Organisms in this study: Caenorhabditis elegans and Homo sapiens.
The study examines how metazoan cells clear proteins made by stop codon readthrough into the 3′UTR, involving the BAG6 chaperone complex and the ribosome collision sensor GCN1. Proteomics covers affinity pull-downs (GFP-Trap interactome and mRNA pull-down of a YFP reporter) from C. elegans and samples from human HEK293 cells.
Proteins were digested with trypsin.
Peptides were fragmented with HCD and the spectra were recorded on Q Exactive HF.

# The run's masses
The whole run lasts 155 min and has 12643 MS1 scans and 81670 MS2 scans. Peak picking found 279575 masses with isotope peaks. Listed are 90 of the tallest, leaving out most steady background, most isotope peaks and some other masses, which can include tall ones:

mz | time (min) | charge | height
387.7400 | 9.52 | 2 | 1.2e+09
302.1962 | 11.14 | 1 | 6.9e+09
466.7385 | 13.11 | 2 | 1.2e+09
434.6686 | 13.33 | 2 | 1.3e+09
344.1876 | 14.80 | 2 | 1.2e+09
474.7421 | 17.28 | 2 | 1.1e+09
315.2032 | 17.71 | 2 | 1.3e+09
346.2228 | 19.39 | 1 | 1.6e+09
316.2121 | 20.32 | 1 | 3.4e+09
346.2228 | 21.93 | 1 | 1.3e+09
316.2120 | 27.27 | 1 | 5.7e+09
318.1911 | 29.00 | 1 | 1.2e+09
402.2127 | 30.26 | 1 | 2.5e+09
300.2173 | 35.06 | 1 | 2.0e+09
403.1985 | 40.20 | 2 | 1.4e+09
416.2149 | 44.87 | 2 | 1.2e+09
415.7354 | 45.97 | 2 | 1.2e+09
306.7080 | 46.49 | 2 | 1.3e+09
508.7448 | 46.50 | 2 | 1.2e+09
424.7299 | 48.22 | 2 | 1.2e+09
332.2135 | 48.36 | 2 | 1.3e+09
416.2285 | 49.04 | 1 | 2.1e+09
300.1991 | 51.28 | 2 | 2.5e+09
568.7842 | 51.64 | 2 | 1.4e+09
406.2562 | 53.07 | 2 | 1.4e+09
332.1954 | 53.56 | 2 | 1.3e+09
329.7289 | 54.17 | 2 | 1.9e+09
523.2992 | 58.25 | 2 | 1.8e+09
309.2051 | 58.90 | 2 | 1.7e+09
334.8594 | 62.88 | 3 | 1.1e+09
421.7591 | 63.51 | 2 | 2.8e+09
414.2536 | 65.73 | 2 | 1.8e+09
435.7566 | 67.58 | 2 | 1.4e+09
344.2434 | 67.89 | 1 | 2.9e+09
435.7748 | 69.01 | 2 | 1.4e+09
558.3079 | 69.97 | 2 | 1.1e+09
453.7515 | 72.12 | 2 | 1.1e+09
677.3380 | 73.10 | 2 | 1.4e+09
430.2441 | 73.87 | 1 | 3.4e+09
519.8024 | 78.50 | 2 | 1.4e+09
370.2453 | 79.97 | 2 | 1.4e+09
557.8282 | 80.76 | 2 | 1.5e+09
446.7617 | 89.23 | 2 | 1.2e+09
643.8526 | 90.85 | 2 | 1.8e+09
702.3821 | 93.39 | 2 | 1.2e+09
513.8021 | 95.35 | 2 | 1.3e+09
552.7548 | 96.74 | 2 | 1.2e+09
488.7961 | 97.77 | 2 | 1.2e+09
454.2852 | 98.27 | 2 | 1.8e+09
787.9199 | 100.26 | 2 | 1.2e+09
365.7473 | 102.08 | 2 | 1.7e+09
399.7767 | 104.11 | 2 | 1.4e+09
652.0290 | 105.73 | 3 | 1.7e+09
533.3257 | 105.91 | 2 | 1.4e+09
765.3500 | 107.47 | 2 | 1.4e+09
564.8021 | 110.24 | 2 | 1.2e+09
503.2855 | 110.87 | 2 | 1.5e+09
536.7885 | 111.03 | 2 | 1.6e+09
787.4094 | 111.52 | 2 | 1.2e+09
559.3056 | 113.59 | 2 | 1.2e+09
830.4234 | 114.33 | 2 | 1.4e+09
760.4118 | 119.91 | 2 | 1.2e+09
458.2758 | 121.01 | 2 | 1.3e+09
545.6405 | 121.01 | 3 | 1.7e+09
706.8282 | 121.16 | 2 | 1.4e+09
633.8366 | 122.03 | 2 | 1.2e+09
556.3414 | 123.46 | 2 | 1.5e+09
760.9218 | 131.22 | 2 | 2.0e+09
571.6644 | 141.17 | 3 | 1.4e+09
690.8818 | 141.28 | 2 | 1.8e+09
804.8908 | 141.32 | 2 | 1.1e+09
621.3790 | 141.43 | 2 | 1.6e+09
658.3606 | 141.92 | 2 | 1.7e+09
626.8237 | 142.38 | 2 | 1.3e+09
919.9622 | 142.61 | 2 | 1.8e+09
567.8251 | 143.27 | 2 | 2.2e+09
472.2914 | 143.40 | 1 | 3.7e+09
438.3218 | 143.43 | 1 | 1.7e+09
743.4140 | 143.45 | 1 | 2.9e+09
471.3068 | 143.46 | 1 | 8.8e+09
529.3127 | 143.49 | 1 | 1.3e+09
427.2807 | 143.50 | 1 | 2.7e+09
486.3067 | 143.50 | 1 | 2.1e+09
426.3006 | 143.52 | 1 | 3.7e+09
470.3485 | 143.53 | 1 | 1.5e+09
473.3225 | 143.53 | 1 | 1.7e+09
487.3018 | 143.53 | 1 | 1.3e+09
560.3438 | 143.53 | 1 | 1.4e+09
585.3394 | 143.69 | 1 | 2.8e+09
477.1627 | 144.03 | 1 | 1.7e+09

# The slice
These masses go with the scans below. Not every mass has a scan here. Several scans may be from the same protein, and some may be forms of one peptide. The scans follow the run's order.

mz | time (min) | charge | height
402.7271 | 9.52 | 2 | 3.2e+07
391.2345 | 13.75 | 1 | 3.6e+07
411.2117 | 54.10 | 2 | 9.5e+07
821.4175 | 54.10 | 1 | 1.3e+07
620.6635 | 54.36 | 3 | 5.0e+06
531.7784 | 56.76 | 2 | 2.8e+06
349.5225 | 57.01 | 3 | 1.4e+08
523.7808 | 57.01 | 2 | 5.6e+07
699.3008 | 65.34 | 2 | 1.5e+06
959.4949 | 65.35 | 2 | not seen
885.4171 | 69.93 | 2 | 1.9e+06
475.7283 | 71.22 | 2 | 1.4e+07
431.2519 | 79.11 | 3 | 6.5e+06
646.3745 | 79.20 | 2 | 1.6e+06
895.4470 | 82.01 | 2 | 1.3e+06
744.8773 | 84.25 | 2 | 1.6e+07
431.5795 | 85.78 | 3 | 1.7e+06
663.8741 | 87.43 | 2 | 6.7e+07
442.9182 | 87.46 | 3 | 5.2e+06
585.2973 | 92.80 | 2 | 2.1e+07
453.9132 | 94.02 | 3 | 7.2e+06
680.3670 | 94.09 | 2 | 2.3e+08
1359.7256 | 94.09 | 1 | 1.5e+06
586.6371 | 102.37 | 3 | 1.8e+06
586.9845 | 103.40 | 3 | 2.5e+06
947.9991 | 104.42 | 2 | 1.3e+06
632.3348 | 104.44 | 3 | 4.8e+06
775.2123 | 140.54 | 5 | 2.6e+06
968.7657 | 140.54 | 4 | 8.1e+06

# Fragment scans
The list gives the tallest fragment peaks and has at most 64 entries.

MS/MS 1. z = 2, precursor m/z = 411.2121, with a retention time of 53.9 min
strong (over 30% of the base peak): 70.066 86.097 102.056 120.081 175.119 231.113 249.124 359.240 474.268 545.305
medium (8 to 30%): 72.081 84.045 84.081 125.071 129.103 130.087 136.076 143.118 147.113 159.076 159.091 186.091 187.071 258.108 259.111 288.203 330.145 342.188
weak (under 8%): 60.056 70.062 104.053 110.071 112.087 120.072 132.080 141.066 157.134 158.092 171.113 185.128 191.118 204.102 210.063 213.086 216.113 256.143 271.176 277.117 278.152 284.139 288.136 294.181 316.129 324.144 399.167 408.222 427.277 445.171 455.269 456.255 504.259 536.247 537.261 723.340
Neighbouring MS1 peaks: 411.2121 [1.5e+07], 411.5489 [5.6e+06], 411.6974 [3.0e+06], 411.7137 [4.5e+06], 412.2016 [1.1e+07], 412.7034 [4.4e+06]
Interpreted peaks: 120.081 (F immonium), 359.240 (y(3)), 545.305 (y(5)), 474.268 (y(4)), 175.119 (y(1)), 86.097 (L/I immonium), 249.124 (a(2)), 102.056 (a(1)), 84.045 (E-H2O immonium), 288.203 (y(2)), 187.071 (AD internal), 259.111 (b(2)-H2O), 258.108 (ADA internal), 159.076 (AD-CO internal), 330.145 (b(3)-H2O), 271.176 (y(2)-NH3), 158.092 (y(1)-NH3), 157.134 (AI-CO internal), 112.087 (R-NH3 immonium), 277.117 (b(2)), 445.171 (b(4)-H2O), 185.128 (AI internal), 456.255 (y(4)-H2O)
Likeliest peptide: EFADAIR
Posterior probability: 99%
Other possibilities: none

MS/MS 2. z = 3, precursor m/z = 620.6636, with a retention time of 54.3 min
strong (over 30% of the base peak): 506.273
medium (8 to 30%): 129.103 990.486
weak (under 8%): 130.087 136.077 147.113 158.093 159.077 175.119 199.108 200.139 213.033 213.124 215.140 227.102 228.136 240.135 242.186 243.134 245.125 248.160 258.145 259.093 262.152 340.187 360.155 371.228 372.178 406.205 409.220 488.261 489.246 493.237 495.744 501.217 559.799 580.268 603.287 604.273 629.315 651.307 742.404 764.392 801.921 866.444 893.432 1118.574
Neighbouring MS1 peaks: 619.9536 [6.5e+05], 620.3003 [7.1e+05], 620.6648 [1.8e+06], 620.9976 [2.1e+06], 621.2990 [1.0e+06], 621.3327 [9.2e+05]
Interpreted peaks: 990.486 (y(10)), 651.307 (y(7)), 175.119 (y(1)), 580.268 (y(6)), 764.392 (y(8)), 372.178 (EIE internal), 240.135 (b(2)-H2O), 495.744 (y(10)(2+)), 493.237 (y(5)), 893.432 (y(9)), 742.404 (b(6)), 258.145 (b(2)), 501.217 (EIEE internal), 801.921 (y(15)(2+)), 371.228 (b(3)), 245.125 (y(2)-NH3), 340.187 (PEI internal), 866.444 (y(16)(2+)), 559.799 (y(11)(2+)), 406.205 (y(4)), 1118.574 (y(11)), 629.315 (b(5)), 158.093 (y(1)-NH3), 262.152 (y(2))
Likeliest peptide: KEIEELKPEIASSGSSR
Posterior probability: 99%
Other possibilities: none

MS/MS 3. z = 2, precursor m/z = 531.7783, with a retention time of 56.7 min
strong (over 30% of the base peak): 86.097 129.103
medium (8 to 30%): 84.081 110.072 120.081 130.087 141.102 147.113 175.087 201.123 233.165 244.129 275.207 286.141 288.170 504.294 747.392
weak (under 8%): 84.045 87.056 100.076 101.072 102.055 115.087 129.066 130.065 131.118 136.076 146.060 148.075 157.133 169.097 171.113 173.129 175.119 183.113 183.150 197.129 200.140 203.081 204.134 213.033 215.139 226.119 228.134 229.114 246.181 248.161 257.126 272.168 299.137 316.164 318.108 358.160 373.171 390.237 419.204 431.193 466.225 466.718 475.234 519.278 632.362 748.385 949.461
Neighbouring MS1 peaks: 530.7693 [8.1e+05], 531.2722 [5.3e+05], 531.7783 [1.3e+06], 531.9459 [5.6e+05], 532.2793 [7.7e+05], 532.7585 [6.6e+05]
Interpreted peaks: 86.097 (L/I immonium), 129.103 (y(1)-H2O), 147.113 (y(1)), 84.081 (K-NH3 immonium), 130.087 (y(1)-NH3), 275.207 (y(2)), 747.392 (y(6)), 288.170 (a(2)), 244.129 (DK internal), 632.362 (y(5)), 949.461 (y(7)), 390.237 (y(3)), 84.045 (E-H2O immonium), 102.055 (E immonium), 475.234 (y(7)(2+)), 318.108 (W[Oxidation]D internal), 358.160 (DLE internal), 466.225 (y(7)-H2O(2+)), 316.164 (b(2)), 431.193 (b(3)), 519.278 (y(4)), 466.718 (y(7)-NH3(2+)), 373.171 (EDK internal)
Likeliest peptide: IW[Oxidation]DLEDKK
Posterior probability: 80%
Other possibilities: LW[Oxidation]DLEDKK (10%)
Leucine and isoleucine cannot be told apart here.

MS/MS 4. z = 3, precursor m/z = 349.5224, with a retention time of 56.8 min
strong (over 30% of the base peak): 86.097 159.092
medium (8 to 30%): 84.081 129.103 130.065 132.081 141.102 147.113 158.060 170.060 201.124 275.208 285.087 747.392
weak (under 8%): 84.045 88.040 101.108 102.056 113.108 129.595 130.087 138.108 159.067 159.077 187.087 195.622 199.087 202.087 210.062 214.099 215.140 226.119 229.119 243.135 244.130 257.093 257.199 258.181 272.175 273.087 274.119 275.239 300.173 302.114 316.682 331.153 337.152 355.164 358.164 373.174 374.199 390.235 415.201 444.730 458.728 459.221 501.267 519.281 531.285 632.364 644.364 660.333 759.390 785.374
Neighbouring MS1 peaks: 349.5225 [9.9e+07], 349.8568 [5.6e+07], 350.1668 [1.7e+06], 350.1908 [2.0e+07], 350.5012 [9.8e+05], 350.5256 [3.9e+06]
Interpreted peaks: 86.097 (L/I immonium), 159.092 (W immonium), 129.103 (y(1)-H2O), 201.124 (DL-CO internal), 275.208 (y(2)), 84.081 (K-NH3 immonium), 747.392 (y(6)), 147.113 (y(1)), 244.130 (DK internal), 632.364 (y(5)), 390.235 (y(3)), 229.119 (DL internal), 519.281 (y(4)), 302.114 (WD internal), 130.087 (y(1)-NH3), 102.056 (E immonium), 415.201 (b(3)), 272.175 (a(2)), 501.267 (y(4)-H2O), 358.164 (DLE internal), 84.045 (E-H2O immonium), 458.728 (y(7)-NH3(2+)), 257.199 (y(2)-H2O), 243.135 (LE internal), 300.173 (b(2)), 195.622 (y(3)(2+)), 373.174 (EDK internal), 138.108 (y(2)(2+)), 355.164 (EDK-H2O internal), 258.181 (y(2)-NH3), 88.040 (D immonium), 129.595 (y(2)-NH3(2+)), 274.119 (WD-CO internal), 316.682 (y(5)(2+)), 374.199 (y(6)(2+)), 215.140 (LE-CO internal), 101.108 (K immonium)
Likeliest peptide: IWDLEDKK
Posterior probability: 90%
Other possibilities: LWDLEDKK (5%)
Leucine and isoleucine cannot be told apart here.

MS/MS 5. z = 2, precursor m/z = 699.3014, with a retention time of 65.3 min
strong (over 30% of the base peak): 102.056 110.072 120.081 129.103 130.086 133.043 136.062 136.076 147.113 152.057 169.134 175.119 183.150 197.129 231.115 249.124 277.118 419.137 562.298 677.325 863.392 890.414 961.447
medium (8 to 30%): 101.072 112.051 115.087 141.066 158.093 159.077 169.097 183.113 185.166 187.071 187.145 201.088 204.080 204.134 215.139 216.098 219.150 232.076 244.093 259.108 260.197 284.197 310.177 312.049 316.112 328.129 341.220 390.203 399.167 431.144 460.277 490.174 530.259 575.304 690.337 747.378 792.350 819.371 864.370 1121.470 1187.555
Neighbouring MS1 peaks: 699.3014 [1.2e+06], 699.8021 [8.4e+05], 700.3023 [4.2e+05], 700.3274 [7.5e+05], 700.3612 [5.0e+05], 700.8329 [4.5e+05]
Interpreted peaks: 133.043 (C(cam) immonium), 147.113 (y(1)), 249.124 (a(2)), 129.103 (y(1)-H2O), 120.081 (F immonium), 890.414 (y(8)), 419.137 (b(3)-H2O), 130.086 (y(1)-NH3), 277.118 (b(2)), 961.447 (y(9)), 102.056 (a(1)), 690.337 (y(6)), 819.371 (y(7)), 260.197 (y(2)), 259.108 (b(2)-H2O), 1121.470 (y(10)), 575.304 (y(5)), 431.144 (AEDD internal), 490.174 (b(4)-H2O), 460.277 (y(4)), 316.112 (AED internal)
Likeliest peptide: EFC[Carbamidomethyl]AAEDDEALK
Posterior probability: 99%
Other possibilities: none

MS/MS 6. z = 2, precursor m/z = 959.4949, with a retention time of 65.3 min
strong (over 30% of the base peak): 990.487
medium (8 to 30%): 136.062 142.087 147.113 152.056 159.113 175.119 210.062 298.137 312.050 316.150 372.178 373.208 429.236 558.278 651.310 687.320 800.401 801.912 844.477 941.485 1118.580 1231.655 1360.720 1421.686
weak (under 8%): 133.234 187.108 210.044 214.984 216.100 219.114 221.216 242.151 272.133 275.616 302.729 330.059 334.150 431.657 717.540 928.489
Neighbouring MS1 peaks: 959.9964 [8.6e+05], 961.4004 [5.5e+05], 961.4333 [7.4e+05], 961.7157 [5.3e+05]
Against scan 2, the neutral mass is about 58.01 Da heavier. The peaks in common include that scan's y(1), y(7), y(10), y(11) and y(15)(2+). Moved by the same mass: that scan's b(2) to 316.150, b(3) to 429.236, b(5) to 687.320, b(6) to 800.401.
Interpreted peaks: 990.487 (y(10)), 687.320 (b(5)), 1118.580 (y(11)), 175.119 (y(1)), 1231.655 (y(12)), 800.401 (b(6)), 429.236 (b(3)), 558.278 (b(4)), 801.912 (y(15)(2+)), 159.113 (a(1)), 1360.720 (y(13)), 316.150 (b(2)), 298.137 (b(2)-H2O), 372.178 (EIE internal), 651.310 (y(7)), 928.489 (b(7))
Likeliest peptide: K[Carboxymethyl]EIEELKPEIASSGSSR
Posterior probability: 75%
Other possibilities: none

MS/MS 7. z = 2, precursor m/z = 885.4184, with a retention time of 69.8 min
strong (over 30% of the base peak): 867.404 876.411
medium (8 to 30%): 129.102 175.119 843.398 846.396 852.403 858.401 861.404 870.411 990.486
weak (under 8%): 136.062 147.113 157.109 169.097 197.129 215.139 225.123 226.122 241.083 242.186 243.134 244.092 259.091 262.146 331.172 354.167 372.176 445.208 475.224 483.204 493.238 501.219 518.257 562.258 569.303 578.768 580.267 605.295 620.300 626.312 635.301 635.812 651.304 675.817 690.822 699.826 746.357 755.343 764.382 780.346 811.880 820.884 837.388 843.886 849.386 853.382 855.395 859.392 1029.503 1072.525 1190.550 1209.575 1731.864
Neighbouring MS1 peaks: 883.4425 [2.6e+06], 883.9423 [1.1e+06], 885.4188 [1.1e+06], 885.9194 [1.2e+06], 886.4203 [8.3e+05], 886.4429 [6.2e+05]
Interpreted peaks: no ion series assigned
Likeliest peptide: no confident match

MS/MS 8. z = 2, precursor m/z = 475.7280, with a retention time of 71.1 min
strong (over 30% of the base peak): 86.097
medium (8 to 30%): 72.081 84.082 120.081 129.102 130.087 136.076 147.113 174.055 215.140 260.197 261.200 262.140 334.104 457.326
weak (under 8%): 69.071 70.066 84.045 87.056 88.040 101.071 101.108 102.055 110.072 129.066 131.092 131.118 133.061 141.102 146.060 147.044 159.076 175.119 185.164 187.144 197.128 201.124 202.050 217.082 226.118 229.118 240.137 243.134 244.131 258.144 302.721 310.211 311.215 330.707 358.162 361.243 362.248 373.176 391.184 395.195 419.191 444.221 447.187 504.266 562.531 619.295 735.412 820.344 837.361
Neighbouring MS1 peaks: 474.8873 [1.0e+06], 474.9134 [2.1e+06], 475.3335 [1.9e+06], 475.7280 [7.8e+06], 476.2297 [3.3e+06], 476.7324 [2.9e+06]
Interpreted peaks: 86.097 (L/I immonium), 147.113 (y(1)), 129.102 (y(1)-H2O), 262.140 (y(2)), 84.082 (K-NH3 immonium), 130.087 (y(1)-NH3), 215.140 (LE-CO internal), 334.104 (W[Dioxidation]D internal), 619.295 (y(5)), 373.176 (y(3)-H2O), 102.055 (E immonium), 837.361 (y(6)), 84.045 (E-H2O immonium), 201.124 (DL-CO internal), 504.266 (y(4)), 447.187 (b(3)), 391.184 (y(3)), 229.118 (DL internal), 820.344 (y(6)-NH3), 88.040 (D immonium), 243.134 (LE internal), 101.108 (K immonium), 244.131 (y(2)-H2O), 358.162 (DLE internal), 131.092 (y(1)-NH3 iso1)
Likeliest peptide: IW[Dioxidation]DLEDK
Posterior probability: 80%
Other possibilities: LW[Dioxidation]DLEDK (10%)
Leucine and isoleucine cannot be told apart here.

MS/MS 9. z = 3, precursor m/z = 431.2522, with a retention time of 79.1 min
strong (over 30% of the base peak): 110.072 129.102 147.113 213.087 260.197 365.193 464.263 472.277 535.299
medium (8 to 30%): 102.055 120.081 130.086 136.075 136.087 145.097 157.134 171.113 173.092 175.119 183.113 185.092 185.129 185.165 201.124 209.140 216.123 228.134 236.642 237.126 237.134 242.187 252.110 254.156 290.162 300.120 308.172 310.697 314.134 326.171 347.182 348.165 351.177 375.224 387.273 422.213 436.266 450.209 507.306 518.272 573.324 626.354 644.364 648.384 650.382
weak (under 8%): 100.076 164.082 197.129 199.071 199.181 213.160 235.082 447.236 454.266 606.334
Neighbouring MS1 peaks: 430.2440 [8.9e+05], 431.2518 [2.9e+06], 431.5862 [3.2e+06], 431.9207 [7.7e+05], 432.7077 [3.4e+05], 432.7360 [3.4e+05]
Interpreted peaks: 260.197 (y(2)), 472.277 (y(4)), 213.087 (PD internal), 365.193 (b(3)), 535.299 (b(5)), 147.113 (y(1)), 129.102 (y(1)-H2O), 110.072 (H immonium), 464.263 (b(4)), 130.086 (y(1)-NH3), 236.642 (y(4)(2+)), 326.171 (PDL internal), 644.364 (y(6)), 573.324 (y(5)), 375.224 (y(3)), 252.110 (NH internal), 422.213 (NHVA internal), 648.384 (b(6)), 173.092 (AT internal), 626.354 (y(6)-H2O), 351.177 (NHV internal), 314.134 (TPD internal), 518.272 (b(5)-NH3), 157.134 (AI-CO internal), 348.165 (b(3)-NH3), 145.097 (AT-CO internal), 308.172 (HVA internal), 507.306 (a(5)), 347.182 (b(3)-H2O), 237.134 (HV internal), 185.092 (PD-CO internal), 242.187 (y(2)-H2O), 436.266 (a(4)), 209.140 (HV-CO internal), 228.134 (b(2)), 171.113 (VA internal), 185.129 (AI internal), 454.266 (y(4)-H2O), 447.236 (b(4)-NH3)
Likeliest peptide: LNHVAIATPDLK
Posterior probability: 99%
Other possibilities: none

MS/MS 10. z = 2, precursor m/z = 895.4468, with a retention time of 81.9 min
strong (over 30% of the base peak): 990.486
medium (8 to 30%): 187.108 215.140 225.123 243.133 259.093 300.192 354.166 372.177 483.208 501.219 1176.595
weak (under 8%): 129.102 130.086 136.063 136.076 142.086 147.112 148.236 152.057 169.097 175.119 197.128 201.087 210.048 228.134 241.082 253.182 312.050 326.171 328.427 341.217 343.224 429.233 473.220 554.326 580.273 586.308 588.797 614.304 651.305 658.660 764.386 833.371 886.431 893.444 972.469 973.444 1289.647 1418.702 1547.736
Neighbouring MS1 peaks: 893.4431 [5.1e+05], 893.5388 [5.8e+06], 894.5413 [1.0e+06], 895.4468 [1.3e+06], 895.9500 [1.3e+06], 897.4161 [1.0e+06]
Against scan 2, the neutral mass is about 70.09 Da lighter. Recurring here: scan 2's y(1), y(6), y(7), y(8), y(9) and y(10).
Interpreted peaks: 990.486 (y(10)), 259.093 (EE internal), 1176.595 (y(11)), 501.219 (b(4)), 372.177 (b(3)), 354.166 (b(3)-H2O), 215.140 (a(2)), 243.133 (b(2)), 300.192 (LK[Carboxymethyl] internal), 483.208 (b(4)-H2O), 225.123 (b(2)-H2O), 175.119 (y(1)), 651.305 (y(7)), 241.082 (EE-H2O internal), 588.797 (y(11)(2+)), 580.273 (y(6)), 764.386 (y(8)), 1547.736 (y(14)), 893.444 (y(9)), 614.304 (b(5)), 586.308 (a(5)), 1418.702 (y(13)), 886.431 (precursor-H2O(2+)), 972.469 (y(10)-H2O), 429.233 (ELK[Carboxymethyl] internal)
Likeliest peptide: EIEELK[Carboxymethyl]PEIASSGSSR
Posterior probability: 75%
Other possibilities: none

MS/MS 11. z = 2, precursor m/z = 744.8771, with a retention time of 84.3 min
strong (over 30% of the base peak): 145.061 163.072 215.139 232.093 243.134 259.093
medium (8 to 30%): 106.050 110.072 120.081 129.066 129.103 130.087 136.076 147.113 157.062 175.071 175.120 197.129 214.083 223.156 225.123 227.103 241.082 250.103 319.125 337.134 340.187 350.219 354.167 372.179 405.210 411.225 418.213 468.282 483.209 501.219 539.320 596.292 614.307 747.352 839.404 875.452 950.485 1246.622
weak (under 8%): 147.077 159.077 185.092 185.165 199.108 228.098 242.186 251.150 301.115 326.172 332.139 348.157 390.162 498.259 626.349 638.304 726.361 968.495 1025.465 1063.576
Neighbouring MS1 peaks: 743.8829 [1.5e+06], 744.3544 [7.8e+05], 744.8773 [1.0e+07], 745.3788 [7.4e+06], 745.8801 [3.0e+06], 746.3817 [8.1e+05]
Interpreted peaks: 215.139 (a(2)), 145.061 (y(2)-H2O), 232.093 (y(3)-H2O), 259.093 (EE internal), 163.072 (y(2)), 243.134 (b(2)), 483.209 (b(4)-H2O), 225.123 (b(2)-H2O), 354.167 (b(3)-H2O), 501.219 (b(4)), 340.187 (PEI internal), 411.225 (b(7)-H2O(2+)), 372.179 (b(3)), 227.103 (PE internal), 250.103 (y(3)), 106.050 (y(1)), 319.125 (y(4)-H2O), 950.485 (b(8)-H2O), 175.071 (SS internal), 241.082 (EE-H2O internal), 747.352 (y(8)), 875.452 (y(9)), 468.282 (ELKP internal), 157.062 (SS-H2O internal), 596.292 (b(5)-H2O), 614.307 (b(5)), 337.134 (y(4)), 1246.622 (y(12)), 242.186 (LK internal), 147.077 (SS-CO internal), 498.259 (PEIAS internal), 159.077 (AS internal), 968.495 (b(8)), 1063.576 (b(9)-H2O), 199.108 (PE-CO internal), 390.162 (y(5)-H2O)
Likeliest peptide: EIEELKPEIASSGS
Posterior probability: 99%
Other possibilities: none

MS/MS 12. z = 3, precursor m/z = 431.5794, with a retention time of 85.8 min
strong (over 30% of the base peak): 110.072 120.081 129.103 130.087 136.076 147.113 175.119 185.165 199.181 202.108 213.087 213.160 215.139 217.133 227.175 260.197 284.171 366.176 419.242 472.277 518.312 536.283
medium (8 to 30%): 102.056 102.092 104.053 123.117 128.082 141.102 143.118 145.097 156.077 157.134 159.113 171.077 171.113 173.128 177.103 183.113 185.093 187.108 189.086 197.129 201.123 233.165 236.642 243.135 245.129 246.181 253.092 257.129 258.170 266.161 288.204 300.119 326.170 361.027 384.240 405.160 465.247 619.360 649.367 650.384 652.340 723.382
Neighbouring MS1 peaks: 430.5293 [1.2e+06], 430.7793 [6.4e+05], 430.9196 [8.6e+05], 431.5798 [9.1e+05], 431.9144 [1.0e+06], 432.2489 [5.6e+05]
Relative to scan 9, the neutral mass is about 0.98 Da heavier. Recurring here: scan 9's y(1), y(2), y(4) and y(4)(2+). Moved by the same mass: scan 9's b(3) to 366.176, b(4) to 465.247, b(5) to 536.283, b(6) to 649.367.
Interpreted peaks: 147.113 (y(1)), 129.103 (y(1)-H2O), 260.197 (y(2)), 130.087 (y(1)-NH3), 110.072 (H immonium), 472.277 (y(4)), 536.283 (b(5)), 366.176 (b(3)), 201.123 (a(2)), 465.247 (b(4)), 236.642 (y(4)(2+)), 326.170 (PDL internal), 649.367 (b(6))
Likeliest peptide: LN[Deamidated]HVAIATPDLK
Posterior probability: 95%
Other possibilities: none

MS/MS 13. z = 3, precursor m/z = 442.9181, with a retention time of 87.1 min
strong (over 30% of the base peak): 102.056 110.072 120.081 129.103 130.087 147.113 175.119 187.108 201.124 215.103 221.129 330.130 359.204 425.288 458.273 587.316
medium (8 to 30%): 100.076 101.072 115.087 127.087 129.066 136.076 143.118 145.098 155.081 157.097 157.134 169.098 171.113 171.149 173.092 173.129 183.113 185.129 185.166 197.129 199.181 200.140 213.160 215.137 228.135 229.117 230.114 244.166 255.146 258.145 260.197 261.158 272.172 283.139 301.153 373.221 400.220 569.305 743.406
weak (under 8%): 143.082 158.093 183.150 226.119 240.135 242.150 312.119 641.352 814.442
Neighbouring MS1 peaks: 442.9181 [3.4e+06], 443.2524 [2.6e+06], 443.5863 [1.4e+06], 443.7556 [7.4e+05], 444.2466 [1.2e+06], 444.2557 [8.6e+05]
Interpreted peaks: 587.316 (y(5)), 458.273 (y(4)), 359.204 (y(3)), 175.119 (y(1)), 102.056 (E immonium), 221.129 (y(4)-NH3(2+)), 272.172 (y(2)), 255.146 (y(2)-NH3), 101.072 (Q immonium), 228.135 (AGV internal), 569.305 (y(5)-H2O), 283.139 (b(3)-H2O), 301.153 (b(3)), 173.092 (b(2)), 400.220 (b(4)), 145.098 (a(2)), 155.081 (b(2)-H2O), 743.406 (y(7)), 158.093 (y(1)-NH3), 242.150 (LAG internal), 814.442 (y(8))
Likeliest peptide: ATQVLAGVEVSPR
Posterior probability: 99%
Other possibilities: none

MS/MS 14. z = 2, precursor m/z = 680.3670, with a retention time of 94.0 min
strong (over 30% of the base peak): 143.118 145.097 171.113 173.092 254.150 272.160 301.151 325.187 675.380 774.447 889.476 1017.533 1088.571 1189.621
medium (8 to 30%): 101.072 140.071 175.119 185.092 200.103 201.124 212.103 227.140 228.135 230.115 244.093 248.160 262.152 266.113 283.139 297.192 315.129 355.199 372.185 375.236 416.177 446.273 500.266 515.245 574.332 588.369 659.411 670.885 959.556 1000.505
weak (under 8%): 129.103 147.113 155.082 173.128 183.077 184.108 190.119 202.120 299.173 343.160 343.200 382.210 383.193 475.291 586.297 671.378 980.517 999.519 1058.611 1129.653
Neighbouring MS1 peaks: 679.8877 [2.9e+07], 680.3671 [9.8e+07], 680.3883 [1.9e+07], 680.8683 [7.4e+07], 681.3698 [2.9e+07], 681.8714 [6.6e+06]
Interpreted peaks: 143.118 (a(2)), 889.476 (y(8)), 171.113 (b(2)), 675.380 (y(6)), 1017.533 (y(9)), 774.447 (y(7)), 1088.571 (y(10)), 254.150 (b(3)-H2O), 1189.621 (y(11)), 272.160 (b(3)), 173.092 (TA internal), 301.151 (TAQ internal), 145.097 (TA-CO internal), 325.187 (b(4)-H2O), 101.072 (Q immonium), 446.273 (y(4)), 262.152 (y(2)), 574.332 (y(5)), 1000.505 (y(9)-NH3), 500.266 (y(9)-H2O(2+)), 244.093 (QD internal), 230.115 (TQ internal), 175.119 (y(1)), 416.177 (TAQD internal), 375.236 (y(3)), 200.103 (AQ internal), 315.129 (AQD internal), 283.139 (TAQ-H2O internal), 212.103 (TQ-H2O internal), 201.124 (VT internal), 155.082 (TA-H2O internal), 202.120 (TQ-CO internal), 343.160 (QDV internal), 999.519 (y(9)-H2O), 343.200 (b(4)), 173.128 (VT-CO internal)
Likeliest peptide: AVTAQDVTQALSR
Posterior probability: 99%
Other possibilities: none

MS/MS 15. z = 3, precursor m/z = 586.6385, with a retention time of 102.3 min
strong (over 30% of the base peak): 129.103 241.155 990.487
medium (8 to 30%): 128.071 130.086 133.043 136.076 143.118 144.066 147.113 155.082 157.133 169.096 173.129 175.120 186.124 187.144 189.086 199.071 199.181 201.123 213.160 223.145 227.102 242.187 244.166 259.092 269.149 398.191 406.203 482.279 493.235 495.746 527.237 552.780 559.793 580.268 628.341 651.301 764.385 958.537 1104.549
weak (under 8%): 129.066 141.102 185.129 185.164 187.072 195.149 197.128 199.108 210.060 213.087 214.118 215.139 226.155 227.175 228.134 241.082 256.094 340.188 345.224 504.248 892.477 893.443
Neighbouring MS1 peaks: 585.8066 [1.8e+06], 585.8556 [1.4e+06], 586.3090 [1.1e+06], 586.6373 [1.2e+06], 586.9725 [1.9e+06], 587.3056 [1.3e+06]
Against scan 2, this peptide measures about 102.08 Da lighter. The peaks in common include that scan's y(5), y(6), y(7), y(8), y(9), y(10), y(10)(2+) and y(11)(2+). Shifted by that mass: scan 2's b(3) to 269.149 (b(2) here), b(5) to 527.237 (b(4) here).
Interpreted peaks: 241.155 (a(2)), 990.487 (y(10)), 580.268 (y(6)), 651.301 (y(7)), 269.149 (b(2)), 175.120 (y(1)), 398.191 (b(3)), 764.385 (y(8)), 493.235 (y(5)), 559.793 (y(11)(2+)), 406.203 (y(4)), 527.237 (b(4)), 495.746 (y(10)(2+)), 128.071 (a(1)), 893.443 (y(9)), 340.188 (PEI internal)
Likeliest peptide: [Delta:H(2)C(2)]-EIEELKPEIASSGSSR
Posterior probability: 90%
Other possibilities: none

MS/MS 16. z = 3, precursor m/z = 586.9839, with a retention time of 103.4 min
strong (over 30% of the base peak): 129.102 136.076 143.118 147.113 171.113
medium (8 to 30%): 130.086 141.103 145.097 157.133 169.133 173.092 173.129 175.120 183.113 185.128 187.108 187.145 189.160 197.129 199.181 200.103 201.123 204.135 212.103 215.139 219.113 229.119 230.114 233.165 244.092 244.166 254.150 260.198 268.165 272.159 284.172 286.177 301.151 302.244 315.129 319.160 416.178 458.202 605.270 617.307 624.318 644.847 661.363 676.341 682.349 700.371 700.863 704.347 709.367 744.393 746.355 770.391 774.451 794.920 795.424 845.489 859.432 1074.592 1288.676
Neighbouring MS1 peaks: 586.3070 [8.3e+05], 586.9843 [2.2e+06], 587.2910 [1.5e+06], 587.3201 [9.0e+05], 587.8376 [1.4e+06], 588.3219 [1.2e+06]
Against scan 14, this peptide measures about 399.21 Da heavier. Shared peaks include that scan's b(2) and b(3). Shifted by that mass: that scan's y(2) to 661.363 (y(6) here), y(3) to 774.451 (y(7) here), y(4) to 845.489 (y(8) here), y(6) to 1074.592 (y(10) here), y(8) to 1288.676 (y(12) here).
Interpreted peaks: 143.118 (a(2)), 171.113 (b(2)), 129.102 (y(1)-H2O), 147.113 (y(1)), 130.086 (y(1)-NH3), 1074.592 (y(10)), 204.135 (y(2)), 845.489 (y(8)), 700.371 (y(13)-NH3(2+)), 319.160 (y(3)), 795.424 (y(15)(2+) iso1), 254.150 (b(3)-H2O), 244.166 (a(3)), 661.363 (y(6)), 272.159 (b(3)), 774.451 (y(7)), 644.847 (y(12)(2+)), 187.108 (y(2)-NH3), 744.393 (y(14)(2+)), 416.178 (TAQD internal), 301.151 (y(3)-H2O), 794.920 (y(15)(2+)), 315.129 (AQD internal), 1288.676 (y(12))
Likeliest peptide: AVTAQDVTQALSRVN[Deamidated]GK
Posterior probability: 95%
Other possibilities: none

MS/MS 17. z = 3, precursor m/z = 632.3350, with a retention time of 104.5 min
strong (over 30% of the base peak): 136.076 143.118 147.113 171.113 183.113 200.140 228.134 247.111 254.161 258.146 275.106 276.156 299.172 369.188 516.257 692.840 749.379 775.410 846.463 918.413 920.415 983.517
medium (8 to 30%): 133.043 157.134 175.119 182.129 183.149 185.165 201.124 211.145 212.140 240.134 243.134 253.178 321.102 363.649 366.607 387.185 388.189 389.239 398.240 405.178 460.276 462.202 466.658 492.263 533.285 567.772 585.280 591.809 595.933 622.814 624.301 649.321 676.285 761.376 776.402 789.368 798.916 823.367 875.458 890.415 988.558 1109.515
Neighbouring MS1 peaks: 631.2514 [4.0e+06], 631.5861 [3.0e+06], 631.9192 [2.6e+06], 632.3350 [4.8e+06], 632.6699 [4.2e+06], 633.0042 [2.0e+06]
Interpreted peaks: 143.118 (a(2)), 147.113 (y(1)), 299.172 (b(3)), 171.113 (b(2)), 692.840 (y(13)(2+)), 200.140 (VQ-CO internal), 775.410 (y(7)), 749.379 (y(14)(2+)), 183.113 (LS-H2O internal), 258.146 (y(2)-H2O), 228.134 (VQ internal), 846.463 (y(8)), 983.517 (y(9)), 276.156 (y(2)), 798.916 (y(15)(2+)), 492.263 (y(9)(2+)), 389.239 (y(3)), 591.809 (y(11)(2+)), 460.276 (y(4)), 398.240 (b(4)), 201.124 (LS internal), 649.321 (y(12)(2+)), 387.185 (LSDA internal), 243.134 (LE internal)
Likeliest peptide: AVQVLSDAQHASEVALEK
Posterior probability: 99%
Other possibilities: none

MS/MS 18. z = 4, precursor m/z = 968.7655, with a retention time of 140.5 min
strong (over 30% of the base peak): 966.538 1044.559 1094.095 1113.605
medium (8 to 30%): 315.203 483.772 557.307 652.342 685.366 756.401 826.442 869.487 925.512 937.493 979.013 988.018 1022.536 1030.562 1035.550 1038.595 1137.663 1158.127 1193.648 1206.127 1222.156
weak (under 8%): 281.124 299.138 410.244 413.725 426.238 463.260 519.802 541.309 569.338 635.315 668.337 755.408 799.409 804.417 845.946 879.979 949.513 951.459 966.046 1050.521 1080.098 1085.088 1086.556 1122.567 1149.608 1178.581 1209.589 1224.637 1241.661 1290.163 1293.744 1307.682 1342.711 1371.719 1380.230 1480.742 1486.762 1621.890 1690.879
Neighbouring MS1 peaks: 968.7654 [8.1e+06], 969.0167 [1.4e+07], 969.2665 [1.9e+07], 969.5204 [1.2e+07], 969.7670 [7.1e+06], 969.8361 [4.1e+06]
Interpreted peaks: 966.538 (y(9)), 1044.559 (b(20)(2+)), 1094.095 (b(21)(2+)), 1113.605 (y(10)), 988.018 (b(19)(2+)), 315.203 (y(3)), 483.772 (y(9)(2+)), 1158.127 (b(22)(2+)), 756.401 (y(7)), 925.512 (b(9)), 557.307 (y(5)), 1035.550 (b(20)-H2O(2+)), 1038.595 (b(10)), 979.013 (b(19)-H2O(2+)), 1137.663 (b(11)), 652.342 (PLAQNQ internal), 937.493 (b(18)(2+)), 826.442 (b(8)), 1193.648 (b(23)(2+)), 685.366 (y(6)), 869.487 (y(8)), 1222.156 (b(24)(2+)), 1621.890 (b(16)), 1241.661 (y(11)), 463.260 (b(9)(2+)), 949.513 (y(18)(2+)), 1293.744 (b(13)), 519.802 (b(10)(2+)), 755.408 (b(7)), 1307.682 (b(26)-NH3(2+)), 1085.088 (b(21)-H2O(2+)), 569.338 (b(5)), 1149.608 (b(22)-NH3(2+)), 426.238 (y(4)-NH3), 1380.230 (b(27)(2+)), 410.244 (PLAQ internal), 1224.637 (y(11)-NH3), 668.337 (y(6)-NH3), 1486.762 (y(14)), 413.725 (b(8)(2+)), 1371.719 (b(27)-NH3(2+)), 1342.711 (y(12)), 879.979 (b(17)(2+))
Likeliest peptide: ERLVAGEAVLVGVNVDHDTLVQAGSTQFPLAQNQPAK
Posterior probability: 99%
Other possibilities: none

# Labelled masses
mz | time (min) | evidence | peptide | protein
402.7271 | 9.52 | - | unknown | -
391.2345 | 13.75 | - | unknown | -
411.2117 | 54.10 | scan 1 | EFADAIR | ucr-2.1
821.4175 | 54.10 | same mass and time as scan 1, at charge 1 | EFADAIR | ucr-2.1
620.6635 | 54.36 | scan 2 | KEIEELKPEIASSGSSR | rack-1
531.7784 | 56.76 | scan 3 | IW[Oxidation]DLEDKK (I or L uncertain) | rack-1 (or a close relative)
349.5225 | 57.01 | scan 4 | IWDLEDKK | rack-1 (or a close relative)
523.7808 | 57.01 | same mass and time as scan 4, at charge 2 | IWDLEDKK | rack-1 (or a close relative)
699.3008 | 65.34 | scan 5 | EFC[Carbamidomethyl]AAEDDEALK | Phosphoenolpyruvate synthase (Q22649)
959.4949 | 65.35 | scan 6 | K[Carboxymethyl]EIEELKPEIASSGSSR (uncertain) | rack-1, if the peptide is right
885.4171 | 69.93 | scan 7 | unknown | -
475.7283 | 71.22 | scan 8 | IW[Dioxidation]DLEDK (I or L uncertain) | rack-1 (or a close relative)
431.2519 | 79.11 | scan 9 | LNHVAIATPDLK | mce-1
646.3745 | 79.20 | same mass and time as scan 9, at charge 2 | LNHVAIATPDLK | mce-1
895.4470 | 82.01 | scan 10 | EIEELK[Carboxymethyl]PEIASSGSSR (uncertain) | rack-1, if the peptide is right
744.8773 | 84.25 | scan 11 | EIEELKPEIASSGS | rack-1
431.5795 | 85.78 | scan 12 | LN[Deamidated]HVAIATPDLK | mce-1
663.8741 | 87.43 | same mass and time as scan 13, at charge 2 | ATQVLAGVEVSPR | ucr-2.1
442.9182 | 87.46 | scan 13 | ATQVLAGVEVSPR | ucr-2.1
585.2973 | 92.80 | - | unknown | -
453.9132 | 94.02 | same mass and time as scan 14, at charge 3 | AVTAQDVTQALSR | ucr-2.1
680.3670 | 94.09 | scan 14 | AVTAQDVTQALSR | ucr-2.1
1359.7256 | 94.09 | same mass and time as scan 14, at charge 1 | AVTAQDVTQALSR | ucr-2.1
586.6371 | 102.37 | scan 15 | [Delta:H(2)C(2)]-EIEELKPEIASSGSSR | rack-1
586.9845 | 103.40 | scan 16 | AVTAQDVTQALSRVN[Deamidated]GK | ucr-2.1
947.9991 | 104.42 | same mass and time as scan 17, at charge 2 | AVQVLSDAQHASEVALEK | ucr-2.1
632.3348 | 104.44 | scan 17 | AVQVLSDAQHASEVALEK | ucr-2.1
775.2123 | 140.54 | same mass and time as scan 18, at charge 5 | ERLVAGEAVLVGVNVDHDTLVQAGSTQFPLAQNQPAK | ucr-2.1
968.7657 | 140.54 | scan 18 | ERLVAGEAVLVGVNVDHDTLVQAGSTQFPLAQNQPAK | ucr-2.1

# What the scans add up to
- Scans 1, 13, 14, 16, 17 and 18: 6 peptides of Peptidase_M16 domain-containing protein (ucr-2.1, G5EDD1). These scans cover residues 207-243 and 352-406 of its 424 residues.
- Scans 2, 3, 4, 8, 11 and 15: 5 peptides of Small ribosomal subunit protein RACK1 (rack-1, Q21215). These scans cover residues 264-287 of its 325 residues. 2 of the peptides could also come from a close relative. Scans 6 and 10 may belong here too.